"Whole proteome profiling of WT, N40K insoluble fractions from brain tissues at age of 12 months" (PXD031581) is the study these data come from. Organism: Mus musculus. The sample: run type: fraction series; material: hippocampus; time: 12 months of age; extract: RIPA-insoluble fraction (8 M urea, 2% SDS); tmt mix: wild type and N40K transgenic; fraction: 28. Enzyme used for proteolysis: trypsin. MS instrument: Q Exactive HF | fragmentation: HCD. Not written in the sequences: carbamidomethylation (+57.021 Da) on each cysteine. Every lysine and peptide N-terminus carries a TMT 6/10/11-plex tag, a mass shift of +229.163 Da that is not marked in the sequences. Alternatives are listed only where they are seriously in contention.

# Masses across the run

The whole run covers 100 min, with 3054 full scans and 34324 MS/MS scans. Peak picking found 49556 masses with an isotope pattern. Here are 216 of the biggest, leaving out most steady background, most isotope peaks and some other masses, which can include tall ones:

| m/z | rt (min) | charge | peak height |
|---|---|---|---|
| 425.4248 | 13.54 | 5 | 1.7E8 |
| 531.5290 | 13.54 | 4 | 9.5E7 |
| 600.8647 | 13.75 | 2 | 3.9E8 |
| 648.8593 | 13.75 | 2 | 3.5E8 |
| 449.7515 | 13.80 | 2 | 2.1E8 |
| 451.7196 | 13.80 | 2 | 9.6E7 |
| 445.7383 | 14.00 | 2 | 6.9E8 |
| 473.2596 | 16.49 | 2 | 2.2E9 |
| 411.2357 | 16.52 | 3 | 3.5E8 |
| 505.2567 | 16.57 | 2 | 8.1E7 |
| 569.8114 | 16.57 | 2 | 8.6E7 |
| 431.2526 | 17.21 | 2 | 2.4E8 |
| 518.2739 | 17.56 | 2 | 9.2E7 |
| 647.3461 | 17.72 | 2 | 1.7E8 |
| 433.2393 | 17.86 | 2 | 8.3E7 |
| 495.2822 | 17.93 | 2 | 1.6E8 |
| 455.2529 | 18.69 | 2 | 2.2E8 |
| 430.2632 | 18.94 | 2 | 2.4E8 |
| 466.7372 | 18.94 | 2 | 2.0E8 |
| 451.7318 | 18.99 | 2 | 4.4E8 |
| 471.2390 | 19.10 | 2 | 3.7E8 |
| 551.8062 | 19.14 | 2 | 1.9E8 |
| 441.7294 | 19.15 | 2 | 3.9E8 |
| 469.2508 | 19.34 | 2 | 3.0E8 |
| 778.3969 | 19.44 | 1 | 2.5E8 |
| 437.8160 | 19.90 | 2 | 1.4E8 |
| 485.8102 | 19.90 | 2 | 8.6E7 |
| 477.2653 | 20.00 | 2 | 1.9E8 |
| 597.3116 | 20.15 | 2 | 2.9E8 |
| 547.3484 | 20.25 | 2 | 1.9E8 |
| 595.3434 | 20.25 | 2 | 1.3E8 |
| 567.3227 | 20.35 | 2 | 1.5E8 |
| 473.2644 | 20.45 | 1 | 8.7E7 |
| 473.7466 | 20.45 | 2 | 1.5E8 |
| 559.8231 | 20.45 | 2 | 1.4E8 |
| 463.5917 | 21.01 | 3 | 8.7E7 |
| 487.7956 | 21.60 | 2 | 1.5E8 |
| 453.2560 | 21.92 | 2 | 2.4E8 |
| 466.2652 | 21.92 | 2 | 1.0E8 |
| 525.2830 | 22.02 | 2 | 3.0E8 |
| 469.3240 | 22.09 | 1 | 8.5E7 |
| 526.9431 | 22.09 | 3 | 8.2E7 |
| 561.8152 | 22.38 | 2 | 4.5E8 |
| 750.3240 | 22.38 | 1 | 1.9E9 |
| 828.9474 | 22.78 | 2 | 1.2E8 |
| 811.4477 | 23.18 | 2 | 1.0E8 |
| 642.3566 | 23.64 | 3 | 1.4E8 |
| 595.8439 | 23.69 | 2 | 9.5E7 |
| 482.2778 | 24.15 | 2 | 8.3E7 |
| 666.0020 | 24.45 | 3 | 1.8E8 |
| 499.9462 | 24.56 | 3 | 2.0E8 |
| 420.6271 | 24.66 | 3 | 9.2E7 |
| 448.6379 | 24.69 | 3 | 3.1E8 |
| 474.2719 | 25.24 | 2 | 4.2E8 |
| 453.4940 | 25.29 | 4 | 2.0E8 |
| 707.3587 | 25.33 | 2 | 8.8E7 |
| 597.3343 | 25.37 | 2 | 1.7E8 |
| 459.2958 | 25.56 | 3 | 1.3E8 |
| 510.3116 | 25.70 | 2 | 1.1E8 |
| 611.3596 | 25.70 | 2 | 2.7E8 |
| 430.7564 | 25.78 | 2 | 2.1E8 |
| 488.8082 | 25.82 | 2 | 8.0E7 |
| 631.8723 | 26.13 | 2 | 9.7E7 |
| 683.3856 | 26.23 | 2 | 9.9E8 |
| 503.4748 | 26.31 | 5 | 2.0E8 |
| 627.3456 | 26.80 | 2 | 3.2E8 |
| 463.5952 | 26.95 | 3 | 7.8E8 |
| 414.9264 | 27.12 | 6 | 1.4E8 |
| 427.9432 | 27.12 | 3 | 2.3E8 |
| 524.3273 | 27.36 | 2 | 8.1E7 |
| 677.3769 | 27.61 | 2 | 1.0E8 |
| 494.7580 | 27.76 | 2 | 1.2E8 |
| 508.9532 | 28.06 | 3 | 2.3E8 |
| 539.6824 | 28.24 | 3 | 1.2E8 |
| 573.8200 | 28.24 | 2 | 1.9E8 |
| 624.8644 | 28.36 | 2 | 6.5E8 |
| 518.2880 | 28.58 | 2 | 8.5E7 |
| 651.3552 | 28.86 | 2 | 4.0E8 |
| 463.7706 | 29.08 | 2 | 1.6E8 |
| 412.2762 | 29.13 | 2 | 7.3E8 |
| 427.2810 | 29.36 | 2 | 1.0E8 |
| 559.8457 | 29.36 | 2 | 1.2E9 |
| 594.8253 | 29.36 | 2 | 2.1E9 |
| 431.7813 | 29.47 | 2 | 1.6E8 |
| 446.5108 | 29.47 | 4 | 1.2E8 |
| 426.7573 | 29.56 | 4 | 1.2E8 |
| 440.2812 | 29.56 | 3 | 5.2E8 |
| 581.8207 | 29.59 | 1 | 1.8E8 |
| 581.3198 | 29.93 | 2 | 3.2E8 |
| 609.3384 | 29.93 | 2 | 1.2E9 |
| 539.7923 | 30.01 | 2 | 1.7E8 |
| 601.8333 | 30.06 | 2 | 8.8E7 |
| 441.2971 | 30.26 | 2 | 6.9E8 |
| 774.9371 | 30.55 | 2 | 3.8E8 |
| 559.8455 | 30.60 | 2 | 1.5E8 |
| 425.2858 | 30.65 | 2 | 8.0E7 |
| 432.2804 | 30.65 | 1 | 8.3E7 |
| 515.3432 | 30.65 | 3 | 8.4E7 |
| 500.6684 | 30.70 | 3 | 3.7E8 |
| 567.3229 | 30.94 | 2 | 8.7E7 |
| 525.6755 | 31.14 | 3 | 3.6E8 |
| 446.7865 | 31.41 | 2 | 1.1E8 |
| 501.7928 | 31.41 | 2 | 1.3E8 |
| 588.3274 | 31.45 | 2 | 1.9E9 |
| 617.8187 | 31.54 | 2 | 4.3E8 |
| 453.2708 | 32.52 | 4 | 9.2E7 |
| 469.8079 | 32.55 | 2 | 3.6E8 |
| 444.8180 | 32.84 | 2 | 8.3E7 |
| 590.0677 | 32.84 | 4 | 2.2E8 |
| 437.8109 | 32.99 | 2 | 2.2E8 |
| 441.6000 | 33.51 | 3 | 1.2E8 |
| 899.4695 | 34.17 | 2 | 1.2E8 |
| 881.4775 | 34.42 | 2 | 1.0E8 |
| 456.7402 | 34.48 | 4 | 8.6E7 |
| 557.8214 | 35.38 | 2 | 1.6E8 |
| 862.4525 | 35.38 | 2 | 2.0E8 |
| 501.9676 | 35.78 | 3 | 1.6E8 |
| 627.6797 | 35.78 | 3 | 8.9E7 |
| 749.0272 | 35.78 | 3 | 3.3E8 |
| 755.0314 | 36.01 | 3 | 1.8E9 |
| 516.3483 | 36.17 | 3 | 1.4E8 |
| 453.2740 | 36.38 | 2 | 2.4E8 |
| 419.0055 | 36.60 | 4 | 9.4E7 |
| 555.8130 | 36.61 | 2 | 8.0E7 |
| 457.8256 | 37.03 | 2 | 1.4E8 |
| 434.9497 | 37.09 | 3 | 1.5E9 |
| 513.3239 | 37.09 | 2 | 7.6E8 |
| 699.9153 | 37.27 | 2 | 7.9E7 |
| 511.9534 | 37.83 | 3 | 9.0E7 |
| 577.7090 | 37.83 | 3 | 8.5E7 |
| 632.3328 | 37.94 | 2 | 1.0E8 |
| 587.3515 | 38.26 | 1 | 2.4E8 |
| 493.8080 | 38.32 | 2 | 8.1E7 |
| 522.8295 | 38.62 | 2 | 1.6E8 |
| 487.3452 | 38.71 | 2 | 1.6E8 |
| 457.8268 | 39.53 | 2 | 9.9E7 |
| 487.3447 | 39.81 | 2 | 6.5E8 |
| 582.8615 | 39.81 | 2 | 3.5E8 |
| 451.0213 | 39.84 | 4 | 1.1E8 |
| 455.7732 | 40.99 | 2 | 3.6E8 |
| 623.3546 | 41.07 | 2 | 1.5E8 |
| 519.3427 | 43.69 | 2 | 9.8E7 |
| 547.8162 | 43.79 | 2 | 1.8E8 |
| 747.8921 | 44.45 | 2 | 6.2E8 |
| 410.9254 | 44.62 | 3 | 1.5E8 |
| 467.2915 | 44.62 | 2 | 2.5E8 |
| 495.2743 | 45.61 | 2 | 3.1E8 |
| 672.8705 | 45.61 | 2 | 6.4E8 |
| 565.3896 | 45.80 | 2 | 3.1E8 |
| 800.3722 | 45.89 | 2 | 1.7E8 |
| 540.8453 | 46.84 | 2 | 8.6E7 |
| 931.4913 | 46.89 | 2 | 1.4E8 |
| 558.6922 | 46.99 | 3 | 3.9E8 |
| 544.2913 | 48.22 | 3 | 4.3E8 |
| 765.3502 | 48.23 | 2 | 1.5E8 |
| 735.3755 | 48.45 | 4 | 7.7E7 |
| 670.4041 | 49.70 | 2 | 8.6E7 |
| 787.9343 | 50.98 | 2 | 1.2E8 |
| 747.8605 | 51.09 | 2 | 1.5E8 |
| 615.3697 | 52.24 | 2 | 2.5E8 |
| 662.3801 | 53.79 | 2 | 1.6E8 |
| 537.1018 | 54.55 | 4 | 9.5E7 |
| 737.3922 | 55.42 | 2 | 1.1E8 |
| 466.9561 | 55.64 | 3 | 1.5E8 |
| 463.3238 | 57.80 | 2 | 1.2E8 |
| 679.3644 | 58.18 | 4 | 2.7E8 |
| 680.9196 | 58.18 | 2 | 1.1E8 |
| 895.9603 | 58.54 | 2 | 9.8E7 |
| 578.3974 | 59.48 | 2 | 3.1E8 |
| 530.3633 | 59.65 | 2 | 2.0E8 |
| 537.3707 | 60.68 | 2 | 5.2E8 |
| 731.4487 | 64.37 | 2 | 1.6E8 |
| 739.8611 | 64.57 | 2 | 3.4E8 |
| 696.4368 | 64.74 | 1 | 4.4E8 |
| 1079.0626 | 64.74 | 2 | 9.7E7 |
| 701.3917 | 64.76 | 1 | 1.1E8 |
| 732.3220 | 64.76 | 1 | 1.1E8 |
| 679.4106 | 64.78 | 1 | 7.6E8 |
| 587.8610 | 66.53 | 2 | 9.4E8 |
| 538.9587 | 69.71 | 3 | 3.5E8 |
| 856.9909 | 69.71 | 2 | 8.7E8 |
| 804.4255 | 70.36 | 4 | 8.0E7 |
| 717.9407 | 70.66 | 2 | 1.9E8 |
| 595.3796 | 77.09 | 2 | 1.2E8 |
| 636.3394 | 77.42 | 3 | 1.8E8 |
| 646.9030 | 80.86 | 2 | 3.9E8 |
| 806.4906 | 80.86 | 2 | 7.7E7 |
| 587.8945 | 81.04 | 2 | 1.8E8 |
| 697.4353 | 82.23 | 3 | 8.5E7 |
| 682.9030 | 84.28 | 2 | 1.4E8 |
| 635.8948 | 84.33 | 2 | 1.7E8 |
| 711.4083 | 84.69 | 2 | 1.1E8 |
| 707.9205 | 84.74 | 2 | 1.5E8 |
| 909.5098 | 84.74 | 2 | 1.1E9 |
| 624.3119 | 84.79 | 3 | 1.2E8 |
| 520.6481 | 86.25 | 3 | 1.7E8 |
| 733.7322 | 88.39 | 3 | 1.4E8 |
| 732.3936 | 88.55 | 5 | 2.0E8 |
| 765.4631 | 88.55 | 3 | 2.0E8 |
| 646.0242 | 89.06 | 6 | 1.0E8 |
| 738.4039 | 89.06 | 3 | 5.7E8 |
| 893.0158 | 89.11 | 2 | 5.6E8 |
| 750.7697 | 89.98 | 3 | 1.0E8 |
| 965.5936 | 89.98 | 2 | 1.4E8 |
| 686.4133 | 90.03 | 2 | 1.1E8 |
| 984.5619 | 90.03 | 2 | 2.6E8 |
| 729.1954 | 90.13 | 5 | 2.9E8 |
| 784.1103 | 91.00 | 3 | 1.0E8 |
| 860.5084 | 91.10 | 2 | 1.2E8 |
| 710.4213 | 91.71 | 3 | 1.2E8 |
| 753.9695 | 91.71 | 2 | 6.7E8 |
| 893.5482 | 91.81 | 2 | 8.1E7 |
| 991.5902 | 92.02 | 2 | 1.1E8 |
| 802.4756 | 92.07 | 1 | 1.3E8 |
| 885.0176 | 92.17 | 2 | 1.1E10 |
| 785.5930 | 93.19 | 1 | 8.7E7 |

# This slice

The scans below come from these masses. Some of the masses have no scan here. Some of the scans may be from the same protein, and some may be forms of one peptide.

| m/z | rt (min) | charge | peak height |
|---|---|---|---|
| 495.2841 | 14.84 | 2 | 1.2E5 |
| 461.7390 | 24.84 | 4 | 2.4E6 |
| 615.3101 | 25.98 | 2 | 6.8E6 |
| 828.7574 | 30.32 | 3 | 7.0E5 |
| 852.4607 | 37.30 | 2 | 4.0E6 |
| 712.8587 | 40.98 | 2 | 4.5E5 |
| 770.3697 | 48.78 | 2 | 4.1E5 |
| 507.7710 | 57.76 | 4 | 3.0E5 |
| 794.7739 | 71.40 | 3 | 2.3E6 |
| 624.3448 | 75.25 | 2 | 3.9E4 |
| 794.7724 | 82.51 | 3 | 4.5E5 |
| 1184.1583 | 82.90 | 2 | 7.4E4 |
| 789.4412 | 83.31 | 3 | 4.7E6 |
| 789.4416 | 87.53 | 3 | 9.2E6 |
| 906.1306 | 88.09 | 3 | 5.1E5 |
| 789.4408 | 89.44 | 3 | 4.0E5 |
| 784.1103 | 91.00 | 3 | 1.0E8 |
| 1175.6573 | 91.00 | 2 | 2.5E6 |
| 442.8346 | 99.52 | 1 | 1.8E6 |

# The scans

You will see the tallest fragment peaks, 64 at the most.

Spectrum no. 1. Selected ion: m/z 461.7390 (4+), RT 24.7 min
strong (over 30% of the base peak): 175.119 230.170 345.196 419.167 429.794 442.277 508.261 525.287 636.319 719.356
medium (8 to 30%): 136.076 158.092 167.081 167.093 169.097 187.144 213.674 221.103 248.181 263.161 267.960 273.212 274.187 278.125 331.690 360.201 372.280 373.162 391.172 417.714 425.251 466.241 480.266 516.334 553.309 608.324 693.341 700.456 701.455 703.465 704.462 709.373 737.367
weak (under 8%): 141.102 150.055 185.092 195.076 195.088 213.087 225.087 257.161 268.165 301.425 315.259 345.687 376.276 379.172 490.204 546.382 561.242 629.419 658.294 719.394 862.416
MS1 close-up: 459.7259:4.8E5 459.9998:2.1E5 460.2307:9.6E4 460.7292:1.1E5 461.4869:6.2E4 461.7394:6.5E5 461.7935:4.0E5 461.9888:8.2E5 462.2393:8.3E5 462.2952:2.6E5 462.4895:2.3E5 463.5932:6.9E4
Identified fragments: 175.12 (y1 +R) | 331.69 (y6²⁺) | 719.39 (y7 +G) | 360.20 (y7²⁺) | 417.71 (y8²⁺ +D) | 158.09 (y1-NH3) | 315.26 (a1) | 136.08 (immonium Y) | 230.17 (whole tag)
Candidates, best first:
- ISGLDYMDGGLLM(+15.99)GR isolated at M+1, 0.35

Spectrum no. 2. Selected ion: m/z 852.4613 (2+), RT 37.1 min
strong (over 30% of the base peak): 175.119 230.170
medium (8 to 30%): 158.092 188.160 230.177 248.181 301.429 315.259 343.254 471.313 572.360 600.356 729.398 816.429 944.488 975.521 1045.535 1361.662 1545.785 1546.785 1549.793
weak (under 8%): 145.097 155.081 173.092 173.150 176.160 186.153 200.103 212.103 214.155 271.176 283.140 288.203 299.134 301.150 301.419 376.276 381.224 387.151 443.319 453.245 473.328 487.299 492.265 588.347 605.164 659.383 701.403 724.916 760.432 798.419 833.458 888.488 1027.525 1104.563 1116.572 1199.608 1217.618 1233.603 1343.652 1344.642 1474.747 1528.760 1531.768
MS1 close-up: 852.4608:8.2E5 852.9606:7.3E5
Identified fragments: 175.12 (y1 +R) | 288.20 (y2 +L) | 487.30 (y4 +AQ) | 588.35 (y5 +T) | 659.38 (y6 +A) | 760.43 (y7 +T) | 888.49 (y8 +Q) | 975.52 (y9 +S) | 1104.56 (y10 +E) | 1233.60 (y11 +E) | 1361.66 (y12 +Q) | 343.25 (b1 +L) | 471.31 (b2 +Q) | 600.36 (b3 +E) | 729.40 (b4 +E) | 816.43 (b5 +S) | 944.49 (b6 +Q) | 1045.54 (b7 +T) | 1116.57 (b8 +A) | 1217.62 (b9 +T) | 158.09 (y1-NH3) | 271.18 (y2-NH3) | 1343.65 (y12-H2O) | 1344.64 (y12-NH3) | 798.42 (b5-H2O) | 1027.53 (b7-H2O) | 1199.61 (b9-H2O) | 315.26 (a1) | 443.32 (a2) | 572.36 (a3) | 701.40 (a4) | 145.10 (int(TA-CO)) | 155.08 (int(TA-H2O)) | 173.09 (int(TA)) | 200.10 (int(AQ)) | 283.14 (int(QTA-H2O)) | 301.15 (int(QTA)) | 387.15 (int(QEE)) | 230.17 (whole tag)
Candidates, best first:
- LQEESQTATAQLR, 0.99

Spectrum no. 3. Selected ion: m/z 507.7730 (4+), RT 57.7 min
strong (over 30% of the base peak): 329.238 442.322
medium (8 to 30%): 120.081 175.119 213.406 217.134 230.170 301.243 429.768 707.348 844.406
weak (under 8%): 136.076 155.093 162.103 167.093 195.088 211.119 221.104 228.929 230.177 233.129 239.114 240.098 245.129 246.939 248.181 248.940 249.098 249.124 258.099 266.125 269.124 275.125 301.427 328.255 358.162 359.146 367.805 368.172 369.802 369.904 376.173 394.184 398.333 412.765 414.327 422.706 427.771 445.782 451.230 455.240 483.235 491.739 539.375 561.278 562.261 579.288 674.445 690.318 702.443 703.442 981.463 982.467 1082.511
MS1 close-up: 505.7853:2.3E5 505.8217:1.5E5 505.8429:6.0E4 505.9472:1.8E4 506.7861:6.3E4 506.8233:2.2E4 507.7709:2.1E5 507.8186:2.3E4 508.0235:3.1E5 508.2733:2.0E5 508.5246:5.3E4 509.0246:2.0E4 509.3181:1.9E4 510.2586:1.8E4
Identified fragments: 175.12 (y1 +R) | 451.23 (y3 +FE) | 579.29 (y4 +Q) | 707.35 (y5 +Q) | 844.41 (y6 +H) | 422.71 (y6²⁺) | 981.46 (y7 +H) | 1082.51 (y8 +T) | 329.24 (b1 +V) | 442.32 (b2 +L) | 539.38 (b3 +P) | 702.44 (b4 +Y) | 561.28 (y4-H2O) | 562.26 (y4-NH3) | 690.32 (y5-NH3) | 301.24 (a1) | 414.33 (a2) | 674.45 (a4) | 211.12 (int(TH-CO)) | 217.13 (int(PF-CO)) | 221.10 (int(TH-H2O)) | 239.11 (int(TH)) | 245.13 (int(PF)) | 249.12 (int(FT)) | 266.13 (int(HQ)) | 275.13 (int(HH)) | 358.16 (int(THH-H2O)) | 376.17 (int(THH)) | 394.18 (int(HQQ)) | 483.24 (int(PFTH)) | 120.08 (immonium F) | 136.08 (immonium Y) | 230.17 (whole tag) | 982.47 (y7 M+1)
Candidates, best first:
- VLPYPFTHHQQFER, 0.99

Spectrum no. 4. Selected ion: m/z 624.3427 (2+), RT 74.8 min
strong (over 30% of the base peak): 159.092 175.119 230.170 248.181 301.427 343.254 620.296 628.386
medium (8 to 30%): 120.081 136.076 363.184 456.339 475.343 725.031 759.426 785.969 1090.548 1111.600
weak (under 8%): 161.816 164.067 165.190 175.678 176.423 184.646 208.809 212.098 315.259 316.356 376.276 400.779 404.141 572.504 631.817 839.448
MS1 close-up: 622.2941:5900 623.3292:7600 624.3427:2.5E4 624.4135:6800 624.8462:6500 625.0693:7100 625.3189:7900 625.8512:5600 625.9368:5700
Identified fragments: 175.12 (y1 +R) | 620.30 (y4 +MWQ) | 343.25 (b1 +L) | 456.34 (b2 +L) | 628.39 (b4 +GD) | 759.43 (b5 +M) | 315.26 (a1) | 159.09 (immonium W) | 230.17 (whole tag)
Candidates, best first:
- LLGDMWQR, 0.95

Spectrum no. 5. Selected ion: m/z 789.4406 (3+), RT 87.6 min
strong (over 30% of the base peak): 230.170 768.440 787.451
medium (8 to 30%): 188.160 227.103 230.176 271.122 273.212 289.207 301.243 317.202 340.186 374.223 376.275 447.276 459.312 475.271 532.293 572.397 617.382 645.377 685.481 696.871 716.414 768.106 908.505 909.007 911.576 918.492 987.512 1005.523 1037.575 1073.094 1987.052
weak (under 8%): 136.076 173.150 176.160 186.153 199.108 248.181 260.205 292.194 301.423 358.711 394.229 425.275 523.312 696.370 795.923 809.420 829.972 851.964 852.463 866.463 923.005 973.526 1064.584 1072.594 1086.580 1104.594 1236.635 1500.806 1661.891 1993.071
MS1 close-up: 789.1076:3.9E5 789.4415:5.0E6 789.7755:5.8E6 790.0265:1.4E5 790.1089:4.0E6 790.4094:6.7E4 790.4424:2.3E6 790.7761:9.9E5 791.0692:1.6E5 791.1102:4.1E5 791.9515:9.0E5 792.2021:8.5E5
Identified fragments: 376.28 (y1 +K) | 523.31 (y2 +M(+15.99)) | 1993.07 (y16) | 317.20 (b1 +S) | 374.22 (b2 +G) | 475.27 (b3 +T) | 532.29 (b4 +G) | 645.38 (b5 +I) | 716.41 (b6 +A) | 787.45 (b7 +A) | 918.49 (b8 +M) | 1005.52 (b9 +S) | 1104.59 (b10 +V) | 696.37 (b12²⁺ +MR) | 809.42 (b14²⁺ +PE) | 459.31 (y2-CH4SO) | 572.40 (y3-CH4SO) | 685.48 (y4-CH4SO) | 911.58 (y6-CH4SO) | 852.46 (y13-H2O²⁺) | 909.01 (y14-H2O²⁺) | 987.51 (b9-H2O) | 1086.58 (b10-H2O) | 289.21 (a1) | 447.28 (a3) | 617.38 (a5) | 768.11 (parent-CH4SO³⁺) | 340.19 (int(PEL)) | 230.17 (whole tag)
Candidates, best first:
- SGTGIAAMSVMRPELIM(+15.99)K, 0.99

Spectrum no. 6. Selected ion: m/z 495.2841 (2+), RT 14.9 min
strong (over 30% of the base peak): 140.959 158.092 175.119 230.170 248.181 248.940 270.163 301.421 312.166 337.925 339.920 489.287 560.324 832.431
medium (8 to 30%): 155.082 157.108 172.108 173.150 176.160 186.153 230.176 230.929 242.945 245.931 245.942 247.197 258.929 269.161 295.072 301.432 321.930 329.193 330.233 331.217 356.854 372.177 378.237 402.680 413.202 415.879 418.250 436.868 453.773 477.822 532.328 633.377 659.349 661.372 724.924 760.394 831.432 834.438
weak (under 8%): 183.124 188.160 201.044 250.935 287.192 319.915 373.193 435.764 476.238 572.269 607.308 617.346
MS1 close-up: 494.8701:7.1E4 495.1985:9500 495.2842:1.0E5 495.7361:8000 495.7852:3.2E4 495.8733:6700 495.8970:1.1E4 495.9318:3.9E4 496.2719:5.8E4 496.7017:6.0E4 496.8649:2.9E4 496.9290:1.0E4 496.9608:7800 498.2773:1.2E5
Identified fragments: 175.12 (y1 +R) | 329.19 (y3 +PG) | 659.35 (y7) | 331.22 (b1 +T) | 418.25 (b2 +S) | 489.29 (b3 +A) | 560.32 (b4 +A) | 661.37 (b5 +T) | 157.11 (y1-H2O) | 158.09 (y1-NH3) | 312.17 (y3-NH3) | 532.33 (a4) | 633.38 (a5) | 230.17 (whole tag)
Candidates, best first:
- TSAATPGR, 0.95

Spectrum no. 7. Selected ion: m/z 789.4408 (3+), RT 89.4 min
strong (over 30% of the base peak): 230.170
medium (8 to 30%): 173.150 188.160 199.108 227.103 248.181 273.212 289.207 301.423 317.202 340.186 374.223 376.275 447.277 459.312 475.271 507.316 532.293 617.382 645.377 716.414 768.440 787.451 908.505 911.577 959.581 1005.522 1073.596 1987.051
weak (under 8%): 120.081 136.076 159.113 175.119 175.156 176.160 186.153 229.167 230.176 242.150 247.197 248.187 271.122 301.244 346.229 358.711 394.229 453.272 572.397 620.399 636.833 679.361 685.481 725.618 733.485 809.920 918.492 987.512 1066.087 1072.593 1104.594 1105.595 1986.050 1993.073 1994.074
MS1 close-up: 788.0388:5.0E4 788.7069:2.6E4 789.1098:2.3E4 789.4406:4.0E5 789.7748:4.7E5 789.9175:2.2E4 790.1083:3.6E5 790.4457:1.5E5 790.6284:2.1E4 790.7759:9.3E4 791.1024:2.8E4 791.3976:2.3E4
Same precursor as scan 5, but 2 min later. A modification may sit on another residue here, which would move the fragments between the two sites. Shared peaks include scan 5's b5, b6, b7, b8, b9, b10, y1 and y16.
Identified fragments: 376.28 (y1 +K) | 507.32 (y2 +M) | 620.40 (y3 +I) | 733.49 (y4 +L) | 959.58 (y6 +PE) | 1993.07 (y16) | 317.20 (b1 +S) | 374.22 (b2 +G) | 475.27 (b3 +T) | 532.29 (b4 +G) | 645.38 (b5 +I) | 716.41 (b6 +A) | 787.45 (b7 +A) | 918.49 (b8 +M) | 1005.52 (b9 +S) | 1104.59 (b10 +V) | 987.51 (b9-H2O) | 289.21 (a1) | 346.23 (a2) | 447.28 (a3) | 617.38 (a5) | 242.15 (int(GIA)) | 340.19 (int(PEL)) | 453.27 (int(PELI)) | 230.17 (whole tag) | 1105.60 (b10 M+1) | 1994.07 (y16 M+1)
Candidates, best first:
- SGTGIAAMSVM(+15.99)RPELIMK, 0.99

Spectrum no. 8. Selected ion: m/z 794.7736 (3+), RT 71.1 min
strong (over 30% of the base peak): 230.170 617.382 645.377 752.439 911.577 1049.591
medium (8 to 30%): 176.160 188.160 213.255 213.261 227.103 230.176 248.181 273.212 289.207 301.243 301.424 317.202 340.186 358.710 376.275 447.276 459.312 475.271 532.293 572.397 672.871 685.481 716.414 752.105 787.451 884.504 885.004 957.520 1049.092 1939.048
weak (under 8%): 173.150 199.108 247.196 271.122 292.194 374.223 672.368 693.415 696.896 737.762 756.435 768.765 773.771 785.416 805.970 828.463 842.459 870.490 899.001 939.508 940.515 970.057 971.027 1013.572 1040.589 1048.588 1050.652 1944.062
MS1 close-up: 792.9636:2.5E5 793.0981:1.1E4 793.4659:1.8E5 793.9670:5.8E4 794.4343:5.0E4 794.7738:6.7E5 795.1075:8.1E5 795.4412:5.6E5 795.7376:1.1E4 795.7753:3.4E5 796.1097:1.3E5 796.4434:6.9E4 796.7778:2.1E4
Identified fragments: 376.28 (y1 +K) | 317.20 (b1 +S) | 374.22 (b2 +G) | 475.27 (b3 +T) | 532.29 (b4 +G) | 645.38 (b5 +I) | 716.41 (b6 +A) | 787.45 (b7 +A) | 459.31 (y2-CH4SO) | 572.40 (y3-CH4SO) | 685.48 (y4-CH4SO) | 911.58 (y6-CH4SO) | 289.21 (a1) | 447.28 (a3) | 617.38 (a5) | 340.19 (int(PEL)) | 230.17 (whole tag)
Candidates, best first:
- SGTGIAAMSVM(+15.99)RPELIM(+15.99)K, 0.45
- SGTGIAAM(+15.99)SVMRPELIM(+15.99)K, 0.35
- SGTGIAAM(+15.99)SVM(+15.99)RPELIMK, 0.10
Too few site-determining ions to place the modification firmly.

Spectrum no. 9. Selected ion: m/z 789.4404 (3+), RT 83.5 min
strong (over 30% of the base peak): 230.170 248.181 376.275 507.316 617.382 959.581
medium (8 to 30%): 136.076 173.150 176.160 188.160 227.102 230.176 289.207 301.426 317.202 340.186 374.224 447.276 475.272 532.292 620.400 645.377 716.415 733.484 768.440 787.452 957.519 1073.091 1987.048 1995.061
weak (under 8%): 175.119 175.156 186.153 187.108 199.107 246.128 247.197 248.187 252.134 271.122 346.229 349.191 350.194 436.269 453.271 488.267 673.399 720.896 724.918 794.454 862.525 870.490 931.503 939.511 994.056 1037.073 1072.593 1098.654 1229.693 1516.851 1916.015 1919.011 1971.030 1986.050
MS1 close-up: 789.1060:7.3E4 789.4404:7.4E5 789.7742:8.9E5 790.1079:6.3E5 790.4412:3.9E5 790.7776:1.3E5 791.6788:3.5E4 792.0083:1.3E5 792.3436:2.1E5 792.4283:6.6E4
Same precursor as scan 5, but 4 min earlier. A modification may sit on another residue here, which would move the fragments between the two sites. Recurring here: scan 5's b1, b2, b3, b4, b5, b6, b7 and y1.
Identified fragments: 376.28 (y1 +K) | 507.32 (y2 +M) | 620.40 (y3 +I) | 733.48 (y4 +L) | 862.53 (y5 +E) | 959.58 (y6 +P) | 673.40 (y9²⁺ +VMR) | 317.20 (b1 +S) | 374.22 (b2 +G) | 475.27 (b3 +T) | 532.29 (b4 +G) | 645.38 (b5 +I) | 716.42 (b6 +A) | 787.45 (b7 +A) | 1098.65 (y7-NH3) | 1229.69 (y8-NH3) | 870.49 (b8-CH4SO) | 957.52 (b9-CH4SO) | 289.21 (a1) | 346.23 (a2) | 447.28 (a3) | 617.38 (a5) | 187.11 (int(SV)) | 199.11 (int(PE-CO)) | 227.10 (int(PE)) | 340.19 (int(PEL)) | 453.27 (int(PELI)) | 230.17 (whole tag)
Candidates, best first:
- SGTGIAAM(+15.99)SVMRPELIMK, 0.95

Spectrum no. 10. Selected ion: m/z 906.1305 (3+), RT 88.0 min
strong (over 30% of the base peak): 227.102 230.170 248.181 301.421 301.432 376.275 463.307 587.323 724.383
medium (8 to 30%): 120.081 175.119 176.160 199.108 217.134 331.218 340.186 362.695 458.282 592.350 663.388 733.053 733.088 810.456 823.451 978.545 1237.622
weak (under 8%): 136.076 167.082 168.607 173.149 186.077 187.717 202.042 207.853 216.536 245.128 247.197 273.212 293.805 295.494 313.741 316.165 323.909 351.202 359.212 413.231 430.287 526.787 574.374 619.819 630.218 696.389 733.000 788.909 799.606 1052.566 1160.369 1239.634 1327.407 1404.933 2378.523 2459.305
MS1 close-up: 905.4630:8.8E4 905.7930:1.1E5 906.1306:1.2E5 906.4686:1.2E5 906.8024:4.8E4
Identified fragments: 376.28 (y1 +K) | 463.31 (y2 +S) | 592.35 (y3 +E) | 663.39 (y4 +A) | 810.46 (y5 +F) | 978.55 (y7 +AP) | 359.21 (b1 +E) | 458.28 (b2 +V) | 587.32 (b3 +E) | 724.38 (b4 +H) | 362.70 (b4²⁺) | 823.45 (b5 +V) | 1237.62 (b9) | 788.91 (b12²⁺ +PEL) | 331.22 (a1) | 430.29 (a2) | 696.39 (a4) | 316.17 (int(APF)) | 340.19 (int(PEL)) | 120.08 (immonium F) | 230.17 (whole tag)
Candidates, best first:
- EVEHVLDADPELCAPFAESK isolated at M+2, 0.99

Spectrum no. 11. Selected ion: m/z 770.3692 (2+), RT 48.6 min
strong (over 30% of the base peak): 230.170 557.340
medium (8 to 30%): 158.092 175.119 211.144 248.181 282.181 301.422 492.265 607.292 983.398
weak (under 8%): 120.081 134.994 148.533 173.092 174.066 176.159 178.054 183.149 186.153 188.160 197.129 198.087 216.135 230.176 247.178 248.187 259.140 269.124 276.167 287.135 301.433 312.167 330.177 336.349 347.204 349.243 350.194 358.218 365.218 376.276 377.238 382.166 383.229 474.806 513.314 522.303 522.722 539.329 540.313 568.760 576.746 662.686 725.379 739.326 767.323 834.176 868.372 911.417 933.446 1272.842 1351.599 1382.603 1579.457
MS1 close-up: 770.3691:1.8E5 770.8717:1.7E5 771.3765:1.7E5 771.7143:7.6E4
Identified fragments: 175.12 (y1 +R) | 276.17 (y2 +T) | 347.20 (y3 +A) | 557.34 (y5 +PL) | 933.45 (y8 +CTD) | 377.24 (b1 +F) | 492.27 (b2 +D) | 607.29 (b3 +D) | 767.32 (b4 +C) | 868.37 (b5 +T) | 983.40 (b6 +D) | 158.09 (y1-NH3) | 259.14 (y2-NH3) | 330.18 (y3-NH3) | 539.33 (y5-H2O) | 540.31 (y5-NH3) | 349.24 (a1) | 739.33 (a4) | 173.09 (int(AT)) | 183.15 (int(PL-CO)) | 211.14 (int(PL)) | 282.18 (int(PLA)) | 383.23 (int(PLAT)) | 120.08 (immonium F) | 230.17 (whole tag)
Candidates, best first:
- FDDCTDPLATR, 0.99

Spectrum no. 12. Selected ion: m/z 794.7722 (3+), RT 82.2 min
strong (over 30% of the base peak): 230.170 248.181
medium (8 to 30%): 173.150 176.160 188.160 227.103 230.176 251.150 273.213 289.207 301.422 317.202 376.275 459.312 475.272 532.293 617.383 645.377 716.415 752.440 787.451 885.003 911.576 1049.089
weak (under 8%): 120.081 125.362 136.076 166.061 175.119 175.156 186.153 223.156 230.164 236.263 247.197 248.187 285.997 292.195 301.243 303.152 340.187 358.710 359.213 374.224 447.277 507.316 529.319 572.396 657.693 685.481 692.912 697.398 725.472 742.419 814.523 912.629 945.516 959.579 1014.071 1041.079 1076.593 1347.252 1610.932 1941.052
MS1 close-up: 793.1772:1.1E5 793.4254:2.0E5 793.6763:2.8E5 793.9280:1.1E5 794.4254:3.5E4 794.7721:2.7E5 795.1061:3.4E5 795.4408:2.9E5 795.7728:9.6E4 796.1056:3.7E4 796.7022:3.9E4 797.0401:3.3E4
Compared with scan 7, the neutral mass is about 15.99 Da heavier. Shared peaks include that scan's b3, b4, b5, b6, b7, y1, y2 and y6.
Identified fragments: 376.28 (y1 +K) | 507.32 (y2 +M) | 959.58 (y6) | 317.20 (b1 +S) | 374.22 (b2 +G) | 475.27 (b3 +T) | 532.29 (b4 +G) | 645.38 (b5 +I) | 716.42 (b6 +A) | 787.45 (b7 +A) | 945.52 (y15-H2O²⁺) | 289.21 (a1) | 447.28 (a3) | 617.38 (a5) | 340.19 (int(PEL)) | 230.17 (whole tag)
Candidates, best first:
- SGTGIAAM(+15.99)SVM(+15.99)RPELIMK, 0.99

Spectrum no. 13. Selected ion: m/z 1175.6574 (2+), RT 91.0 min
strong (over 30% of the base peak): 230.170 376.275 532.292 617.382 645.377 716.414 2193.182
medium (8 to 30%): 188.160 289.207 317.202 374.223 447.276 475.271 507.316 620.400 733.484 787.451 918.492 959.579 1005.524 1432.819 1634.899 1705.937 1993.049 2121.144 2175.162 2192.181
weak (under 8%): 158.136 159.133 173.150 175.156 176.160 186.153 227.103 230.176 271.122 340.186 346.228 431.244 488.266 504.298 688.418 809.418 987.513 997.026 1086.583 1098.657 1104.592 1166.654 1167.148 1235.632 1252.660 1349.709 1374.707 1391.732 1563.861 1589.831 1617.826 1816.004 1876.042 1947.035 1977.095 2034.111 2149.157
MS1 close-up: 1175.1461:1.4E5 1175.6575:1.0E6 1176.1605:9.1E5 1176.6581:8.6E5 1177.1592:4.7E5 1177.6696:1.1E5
Compared with scan 9, this peptide measures about 16.00 Da lighter. Recurring here: scan 9's b5, b6, b7, y1, y2, y3, y4 and y6.
Identified fragments: 376.28 (y1 +K) | 507.32 (y2 +M) | 620.40 (y3 +I) | 733.48 (y4 +L) | 959.58 (y6 +PE) | 1432.82 (y10) | 1563.86 (y11 +M) | 1634.90 (y12 +A) | 1705.94 (y13 +A) | 1876.04 (y15 +GI) | 1977.10 (y16 +T) | 2034.11 (y17 +G) | 317.20 (b1 +S) | 374.22 (b2 +G) | 475.27 (b3 +T) | 532.29 (b4 +G) | 645.38 (b5 +I) | 716.41 (b6 +A) | 787.45 (b7 +A) | 918.49 (b8 +M) | 1005.52 (b9 +S) | 1104.59 (b10 +V) | 1235.63 (b11 +M) | 1391.73 (b12 +R) | 1617.83 (b14 +PE) | 809.42 (b14²⁺) | 1098.66 (y7-NH3) | 987.51 (b9-H2O) | 1086.58 (b10-H2O) | 1374.71 (b12-NH3) | 289.21 (a1) | 346.23 (a2) | 447.28 (a3) | 504.30 (a4) | 617.38 (a5) | 688.42 (a6) | 1589.83 (a14) | 1166.65 (parent-H2O²⁺) | 1167.15 (parent-NH3²⁺) | 227.10 (int(PE)) | 340.19 (int(PEL)) | 230.17 (whole tag)
Candidates, best first:
- SGTGIAAMSVMRPELIMK, 0.99

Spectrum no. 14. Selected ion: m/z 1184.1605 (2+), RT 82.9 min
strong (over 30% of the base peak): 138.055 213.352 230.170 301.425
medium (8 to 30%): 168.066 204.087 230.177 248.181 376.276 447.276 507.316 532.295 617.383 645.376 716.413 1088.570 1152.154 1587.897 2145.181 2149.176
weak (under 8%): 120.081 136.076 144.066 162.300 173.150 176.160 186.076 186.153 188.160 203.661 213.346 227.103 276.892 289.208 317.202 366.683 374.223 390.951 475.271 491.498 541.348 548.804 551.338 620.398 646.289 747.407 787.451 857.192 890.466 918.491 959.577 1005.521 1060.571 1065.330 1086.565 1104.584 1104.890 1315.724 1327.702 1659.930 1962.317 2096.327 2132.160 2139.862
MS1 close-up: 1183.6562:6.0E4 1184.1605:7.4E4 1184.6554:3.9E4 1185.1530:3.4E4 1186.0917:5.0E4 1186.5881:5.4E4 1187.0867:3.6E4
Identified fragments: 376.28 (y1 +K) | 507.32 (y2 +M) | 620.40 (y3 +I) | 959.58 (y6 +PEL) | 317.20 (b1 +S) | 374.22 (b2 +G) | 475.27 (b3 +T) | 532.30 (b4 +G) | 645.38 (b5 +I) | 716.41 (b6 +A) | 787.45 (b7 +A) | 918.49 (b8 +M) | 1005.52 (b9 +S) | 1104.58 (b10 +V) | 289.21 (a1) | 447.28 (a3) | 617.38 (a5) | 230.17 (whole tag)
Candidates, best first:
- SGTGIAAMSVM(+15.99)RPELIMK isolated at M+1, 0.99

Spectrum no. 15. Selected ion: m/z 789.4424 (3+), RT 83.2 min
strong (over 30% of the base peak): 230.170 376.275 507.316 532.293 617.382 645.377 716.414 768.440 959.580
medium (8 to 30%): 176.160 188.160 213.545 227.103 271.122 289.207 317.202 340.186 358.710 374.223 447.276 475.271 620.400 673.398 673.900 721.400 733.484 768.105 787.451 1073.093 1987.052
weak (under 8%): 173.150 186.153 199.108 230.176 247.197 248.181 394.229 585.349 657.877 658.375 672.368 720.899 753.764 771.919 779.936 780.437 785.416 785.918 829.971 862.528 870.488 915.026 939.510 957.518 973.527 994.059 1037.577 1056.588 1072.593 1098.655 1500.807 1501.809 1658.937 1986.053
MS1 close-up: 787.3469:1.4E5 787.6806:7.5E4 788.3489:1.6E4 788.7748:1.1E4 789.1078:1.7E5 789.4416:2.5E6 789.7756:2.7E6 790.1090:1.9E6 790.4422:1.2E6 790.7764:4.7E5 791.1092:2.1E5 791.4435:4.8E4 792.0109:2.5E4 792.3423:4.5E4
Same precursor as scan 7, but 6 min earlier. A modification may sit on another residue here, which would move the fragments between the two sites. Recurring here: that scan's b5, b6, b7, y1, y2, y3, y4 and y6.
Identified fragments: 376.28 (y1 +K) | 507.32 (y2 +M) | 620.40 (y3 +I) | 733.48 (y4 +L) | 862.53 (y5 +E) | 959.58 (y6 +P) | 673.40 (y9²⁺ +VMR) | 317.20 (b1 +S) | 374.22 (b2 +G) | 475.27 (b3 +T) | 532.29 (b4 +G) | 645.38 (b5 +I) | 716.41 (b6 +A) | 787.45 (b7 +A) | 1098.66 (y7-NH3) | 870.49 (b8-CH4SO) | 957.52 (b9-CH4SO) | 1056.59 (b10-CH4SO) | 289.21 (a1) | 447.28 (a3) | 617.38 (a5) | 768.11 (parent-CH4SO³⁺) | 340.19 (int(PEL)) | 230.17 (whole tag) | 673.90 (y9²⁺ M+1)
Candidates, best first:
- SGTGIAAM(+15.99)SVMRPELIMK, 0.85
- SGTGIAAMSVM(+15.99)RPELIMK, 0.10
Too few site-determining ions to place the modification firmly.

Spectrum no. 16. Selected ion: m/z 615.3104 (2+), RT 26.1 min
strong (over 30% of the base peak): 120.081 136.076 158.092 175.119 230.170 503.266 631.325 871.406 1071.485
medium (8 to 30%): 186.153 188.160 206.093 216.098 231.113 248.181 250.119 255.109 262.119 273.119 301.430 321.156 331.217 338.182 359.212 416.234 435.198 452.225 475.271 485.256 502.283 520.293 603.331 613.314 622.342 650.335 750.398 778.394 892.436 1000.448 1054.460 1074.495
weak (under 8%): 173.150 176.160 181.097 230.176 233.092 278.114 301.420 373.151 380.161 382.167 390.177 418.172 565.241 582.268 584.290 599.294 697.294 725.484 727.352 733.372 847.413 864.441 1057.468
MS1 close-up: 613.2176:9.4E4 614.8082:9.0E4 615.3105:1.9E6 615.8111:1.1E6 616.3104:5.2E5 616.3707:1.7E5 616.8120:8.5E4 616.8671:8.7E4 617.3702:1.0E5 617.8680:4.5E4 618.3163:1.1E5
Identified fragments: 175.12 (y1 +R) | 338.18 (y2 +Y) | 452.23 (y3 +N) | 599.29 (y4 +F) | 727.35 (y5 +Q) | 871.41 (y7 +GS) | 359.21 (b1 +E) | 416.23 (b2 +G) | 503.27 (b3 +S) | 631.33 (b4 +Q) | 778.39 (b5 +F) | 892.44 (b6 +N) | 158.09 (y1-NH3) | 321.16 (y2-NH3) | 435.20 (y3-NH3) | 582.27 (y4-NH3) | 485.26 (b3-H2O) | 613.31 (b4-H2O) | 331.22 (a1) | 475.27 (a3) | 603.33 (a4) | 750.40 (a5) | 864.44 (a6) | 216.10 (int(SQ)) | 250.12 (int(NY-CO)) | 255.11 (int(GSQ-H2O)) | 262.12 (int(FN)) | 273.12 (int(GSQ)) | 278.11 (int(NY)) | 390.18 (int(QFN)) | 120.08 (immonium F) | 136.08 (immonium Y) | 230.17 (whole tag)
Candidates, best first:
- EGSQFNYR, 0.99

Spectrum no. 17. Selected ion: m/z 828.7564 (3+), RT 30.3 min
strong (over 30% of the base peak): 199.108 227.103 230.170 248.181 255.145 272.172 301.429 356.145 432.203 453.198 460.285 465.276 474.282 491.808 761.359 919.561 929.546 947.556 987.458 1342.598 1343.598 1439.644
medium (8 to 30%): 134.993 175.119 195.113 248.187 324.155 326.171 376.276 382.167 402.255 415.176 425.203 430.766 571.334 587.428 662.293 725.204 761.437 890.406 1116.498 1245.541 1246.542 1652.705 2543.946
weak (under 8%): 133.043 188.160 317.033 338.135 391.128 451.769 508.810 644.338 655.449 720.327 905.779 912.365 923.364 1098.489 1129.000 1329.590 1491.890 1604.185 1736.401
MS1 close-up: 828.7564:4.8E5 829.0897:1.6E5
Identified fragments: 175.12 (y1 +R) | 272.17 (y2 +P) | 432.20 (y3 +C) | 662.29 (y5 +TE) | 761.36 (y6 +V) | 890.41 (y7 +E) | 987.46 (y8 +P) | 1116.50 (y9 +E) | 1245.54 (y10 +E) | 1342.60 (y11 +P) | 1439.64 (y12 +P) | 720.33 (y12²⁺) | 587.43 (b1 +K) | 402.26 (b3²⁺ +SE) | 430.77 (b4²⁺ +G) | 947.56 (b5 +S) | 474.28 (b5²⁺) | 571.33 (b7²⁺ +PP) | 255.15 (y2-NH3) | 415.18 (y3-NH3) | 1098.49 (y9-H2O) | 929.55 (b5-H2O) | 465.28 (b5-H2O²⁺) | 919.56 (a5) | 195.11 (int(PP)) | 199.11 (int(PE-CO)) | 227.10 (int(PE)) | 324.16 (int(PPE)) | 326.17 (int(PEV)) | 338.14 (int(PEE-H2O)) | 356.15 (int(PEE)) | 391.13 (int(TEC)) | 453.20 (int(PPEE)) | 133.04 (immonium C(cam)) | 230.17 (whole tag) | 1246.54 (y10 M+1) | 1343.60 (y11 M+1)
Candidates, best first:
- KSEGSPPPEEPEVTECPR isolated at M+1, 0.99

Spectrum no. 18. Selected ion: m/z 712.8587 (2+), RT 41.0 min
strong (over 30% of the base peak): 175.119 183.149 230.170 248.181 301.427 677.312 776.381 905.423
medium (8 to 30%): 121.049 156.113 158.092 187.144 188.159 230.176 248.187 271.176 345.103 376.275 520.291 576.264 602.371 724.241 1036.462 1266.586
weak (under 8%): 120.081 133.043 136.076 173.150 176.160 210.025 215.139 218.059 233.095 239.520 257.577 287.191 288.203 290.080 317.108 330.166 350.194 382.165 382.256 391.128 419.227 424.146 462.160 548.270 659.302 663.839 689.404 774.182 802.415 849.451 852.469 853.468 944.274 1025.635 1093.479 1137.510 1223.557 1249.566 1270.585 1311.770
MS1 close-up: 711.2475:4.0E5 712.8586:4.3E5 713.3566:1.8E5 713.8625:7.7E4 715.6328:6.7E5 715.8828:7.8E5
Identified fragments: 175.12 (y1 +R) | 288.20 (y2 +L) | 520.29 (y4 +MT) | 849.45 (y7 +TVE) | 287.19 (b1 +G) | 576.26 (b3 +CE) | 677.31 (b4 +T) | 776.38 (b5 +V) | 905.42 (b6 +E) | 1036.46 (b7 +M) | 1137.51 (b8 +T) | 158.09 (y1-NH3) | 271.18 (y2-NH3) | 659.30 (b4-H2O) | 419.23 (a2) | 548.27 (a3) | 330.17 (int(ETV)) | 391.13 (int(CET)) | 133.04 (immonium C(cam)) | 230.17 (whole tag)
Candidates, best first:
- GCETVEMTLR, 0.99

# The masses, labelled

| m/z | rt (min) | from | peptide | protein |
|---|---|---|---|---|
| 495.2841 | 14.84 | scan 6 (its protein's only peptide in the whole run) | TSAATPGR | Abhd17a (rests on one peptide) |
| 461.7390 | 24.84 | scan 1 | ISGLDYMDGGLLM(+15.99)GR isolated at M+1 (only a guess) | Sipa1l2, if the peptide is right |
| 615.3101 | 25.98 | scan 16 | EGSQFNYR | Sipa1l2 |
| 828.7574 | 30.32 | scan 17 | KSEGSPPPEEPEVTECPR isolated at M+1 | Sipa1l2 |
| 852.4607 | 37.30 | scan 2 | LQEESQTATAQLR | Sipa1l2 |
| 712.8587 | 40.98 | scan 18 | GCETVEMTLR | Sipa1l2 |
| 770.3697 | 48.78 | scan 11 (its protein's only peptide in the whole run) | FDDCTDPLATR | Dhx35 (rests on one peptide) |
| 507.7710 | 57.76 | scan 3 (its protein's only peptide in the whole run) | VLPYPFTHHQQFER | Utp14a (rests on one peptide) |
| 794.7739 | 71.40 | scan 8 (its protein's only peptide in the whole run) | SGTGIAAMSVM(+15.99)RPELIM(+15.99)K (site uncertain) | Atp6v0c (rests on one peptide) |
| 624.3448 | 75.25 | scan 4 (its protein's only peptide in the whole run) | LLGDMWQR | Ascc2 (rests on one peptide) |
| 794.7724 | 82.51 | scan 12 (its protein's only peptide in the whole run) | SGTGIAAM(+15.99)SVM(+15.99)RPELIMK | Atp6v0c (rests on one peptide) |
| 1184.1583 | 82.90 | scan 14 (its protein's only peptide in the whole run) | SGTGIAAMSVM(+15.99)RPELIMK isolated at M+1 | Atp6v0c (rests on one peptide) |
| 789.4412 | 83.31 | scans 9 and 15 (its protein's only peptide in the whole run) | SGTGIAAM(+15.99)SVMRPELIMK | Atp6v0c (rests on one peptide) |
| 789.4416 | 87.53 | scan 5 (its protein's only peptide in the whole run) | SGTGIAAMSVMRPELIM(+15.99)K | Atp6v0c (rests on one peptide) |
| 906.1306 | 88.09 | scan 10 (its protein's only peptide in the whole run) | EVEHVLDADPELCAPFAESK isolated at M+2 | RIKEN cDNA D430041D05 gene (A0A2R8VKG2) (rests on one peptide) |
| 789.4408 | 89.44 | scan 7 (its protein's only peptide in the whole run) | SGTGIAAMSVM(+15.99)RPELIMK | Atp6v0c (rests on one peptide) |
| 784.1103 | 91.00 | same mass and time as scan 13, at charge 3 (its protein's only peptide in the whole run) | SGTGIAAMSVMRPELIMK | Atp6v0c (rests on one peptide) |
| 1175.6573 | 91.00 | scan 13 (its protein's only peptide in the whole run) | SGTGIAAMSVMRPELIMK | Atp6v0c (rests on one peptide) |
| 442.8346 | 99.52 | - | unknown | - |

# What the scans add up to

- Scans 2, 16, 17 and 18: 4 peptides of Signal-induced proliferation-associated 1-like protein 2 (Sipa1l2, Q80TE4). These scans cover residues 526-533, 946-955, 1402-1419 and 1696-1708 of its 1722 residues. Scan 1 may belong here too.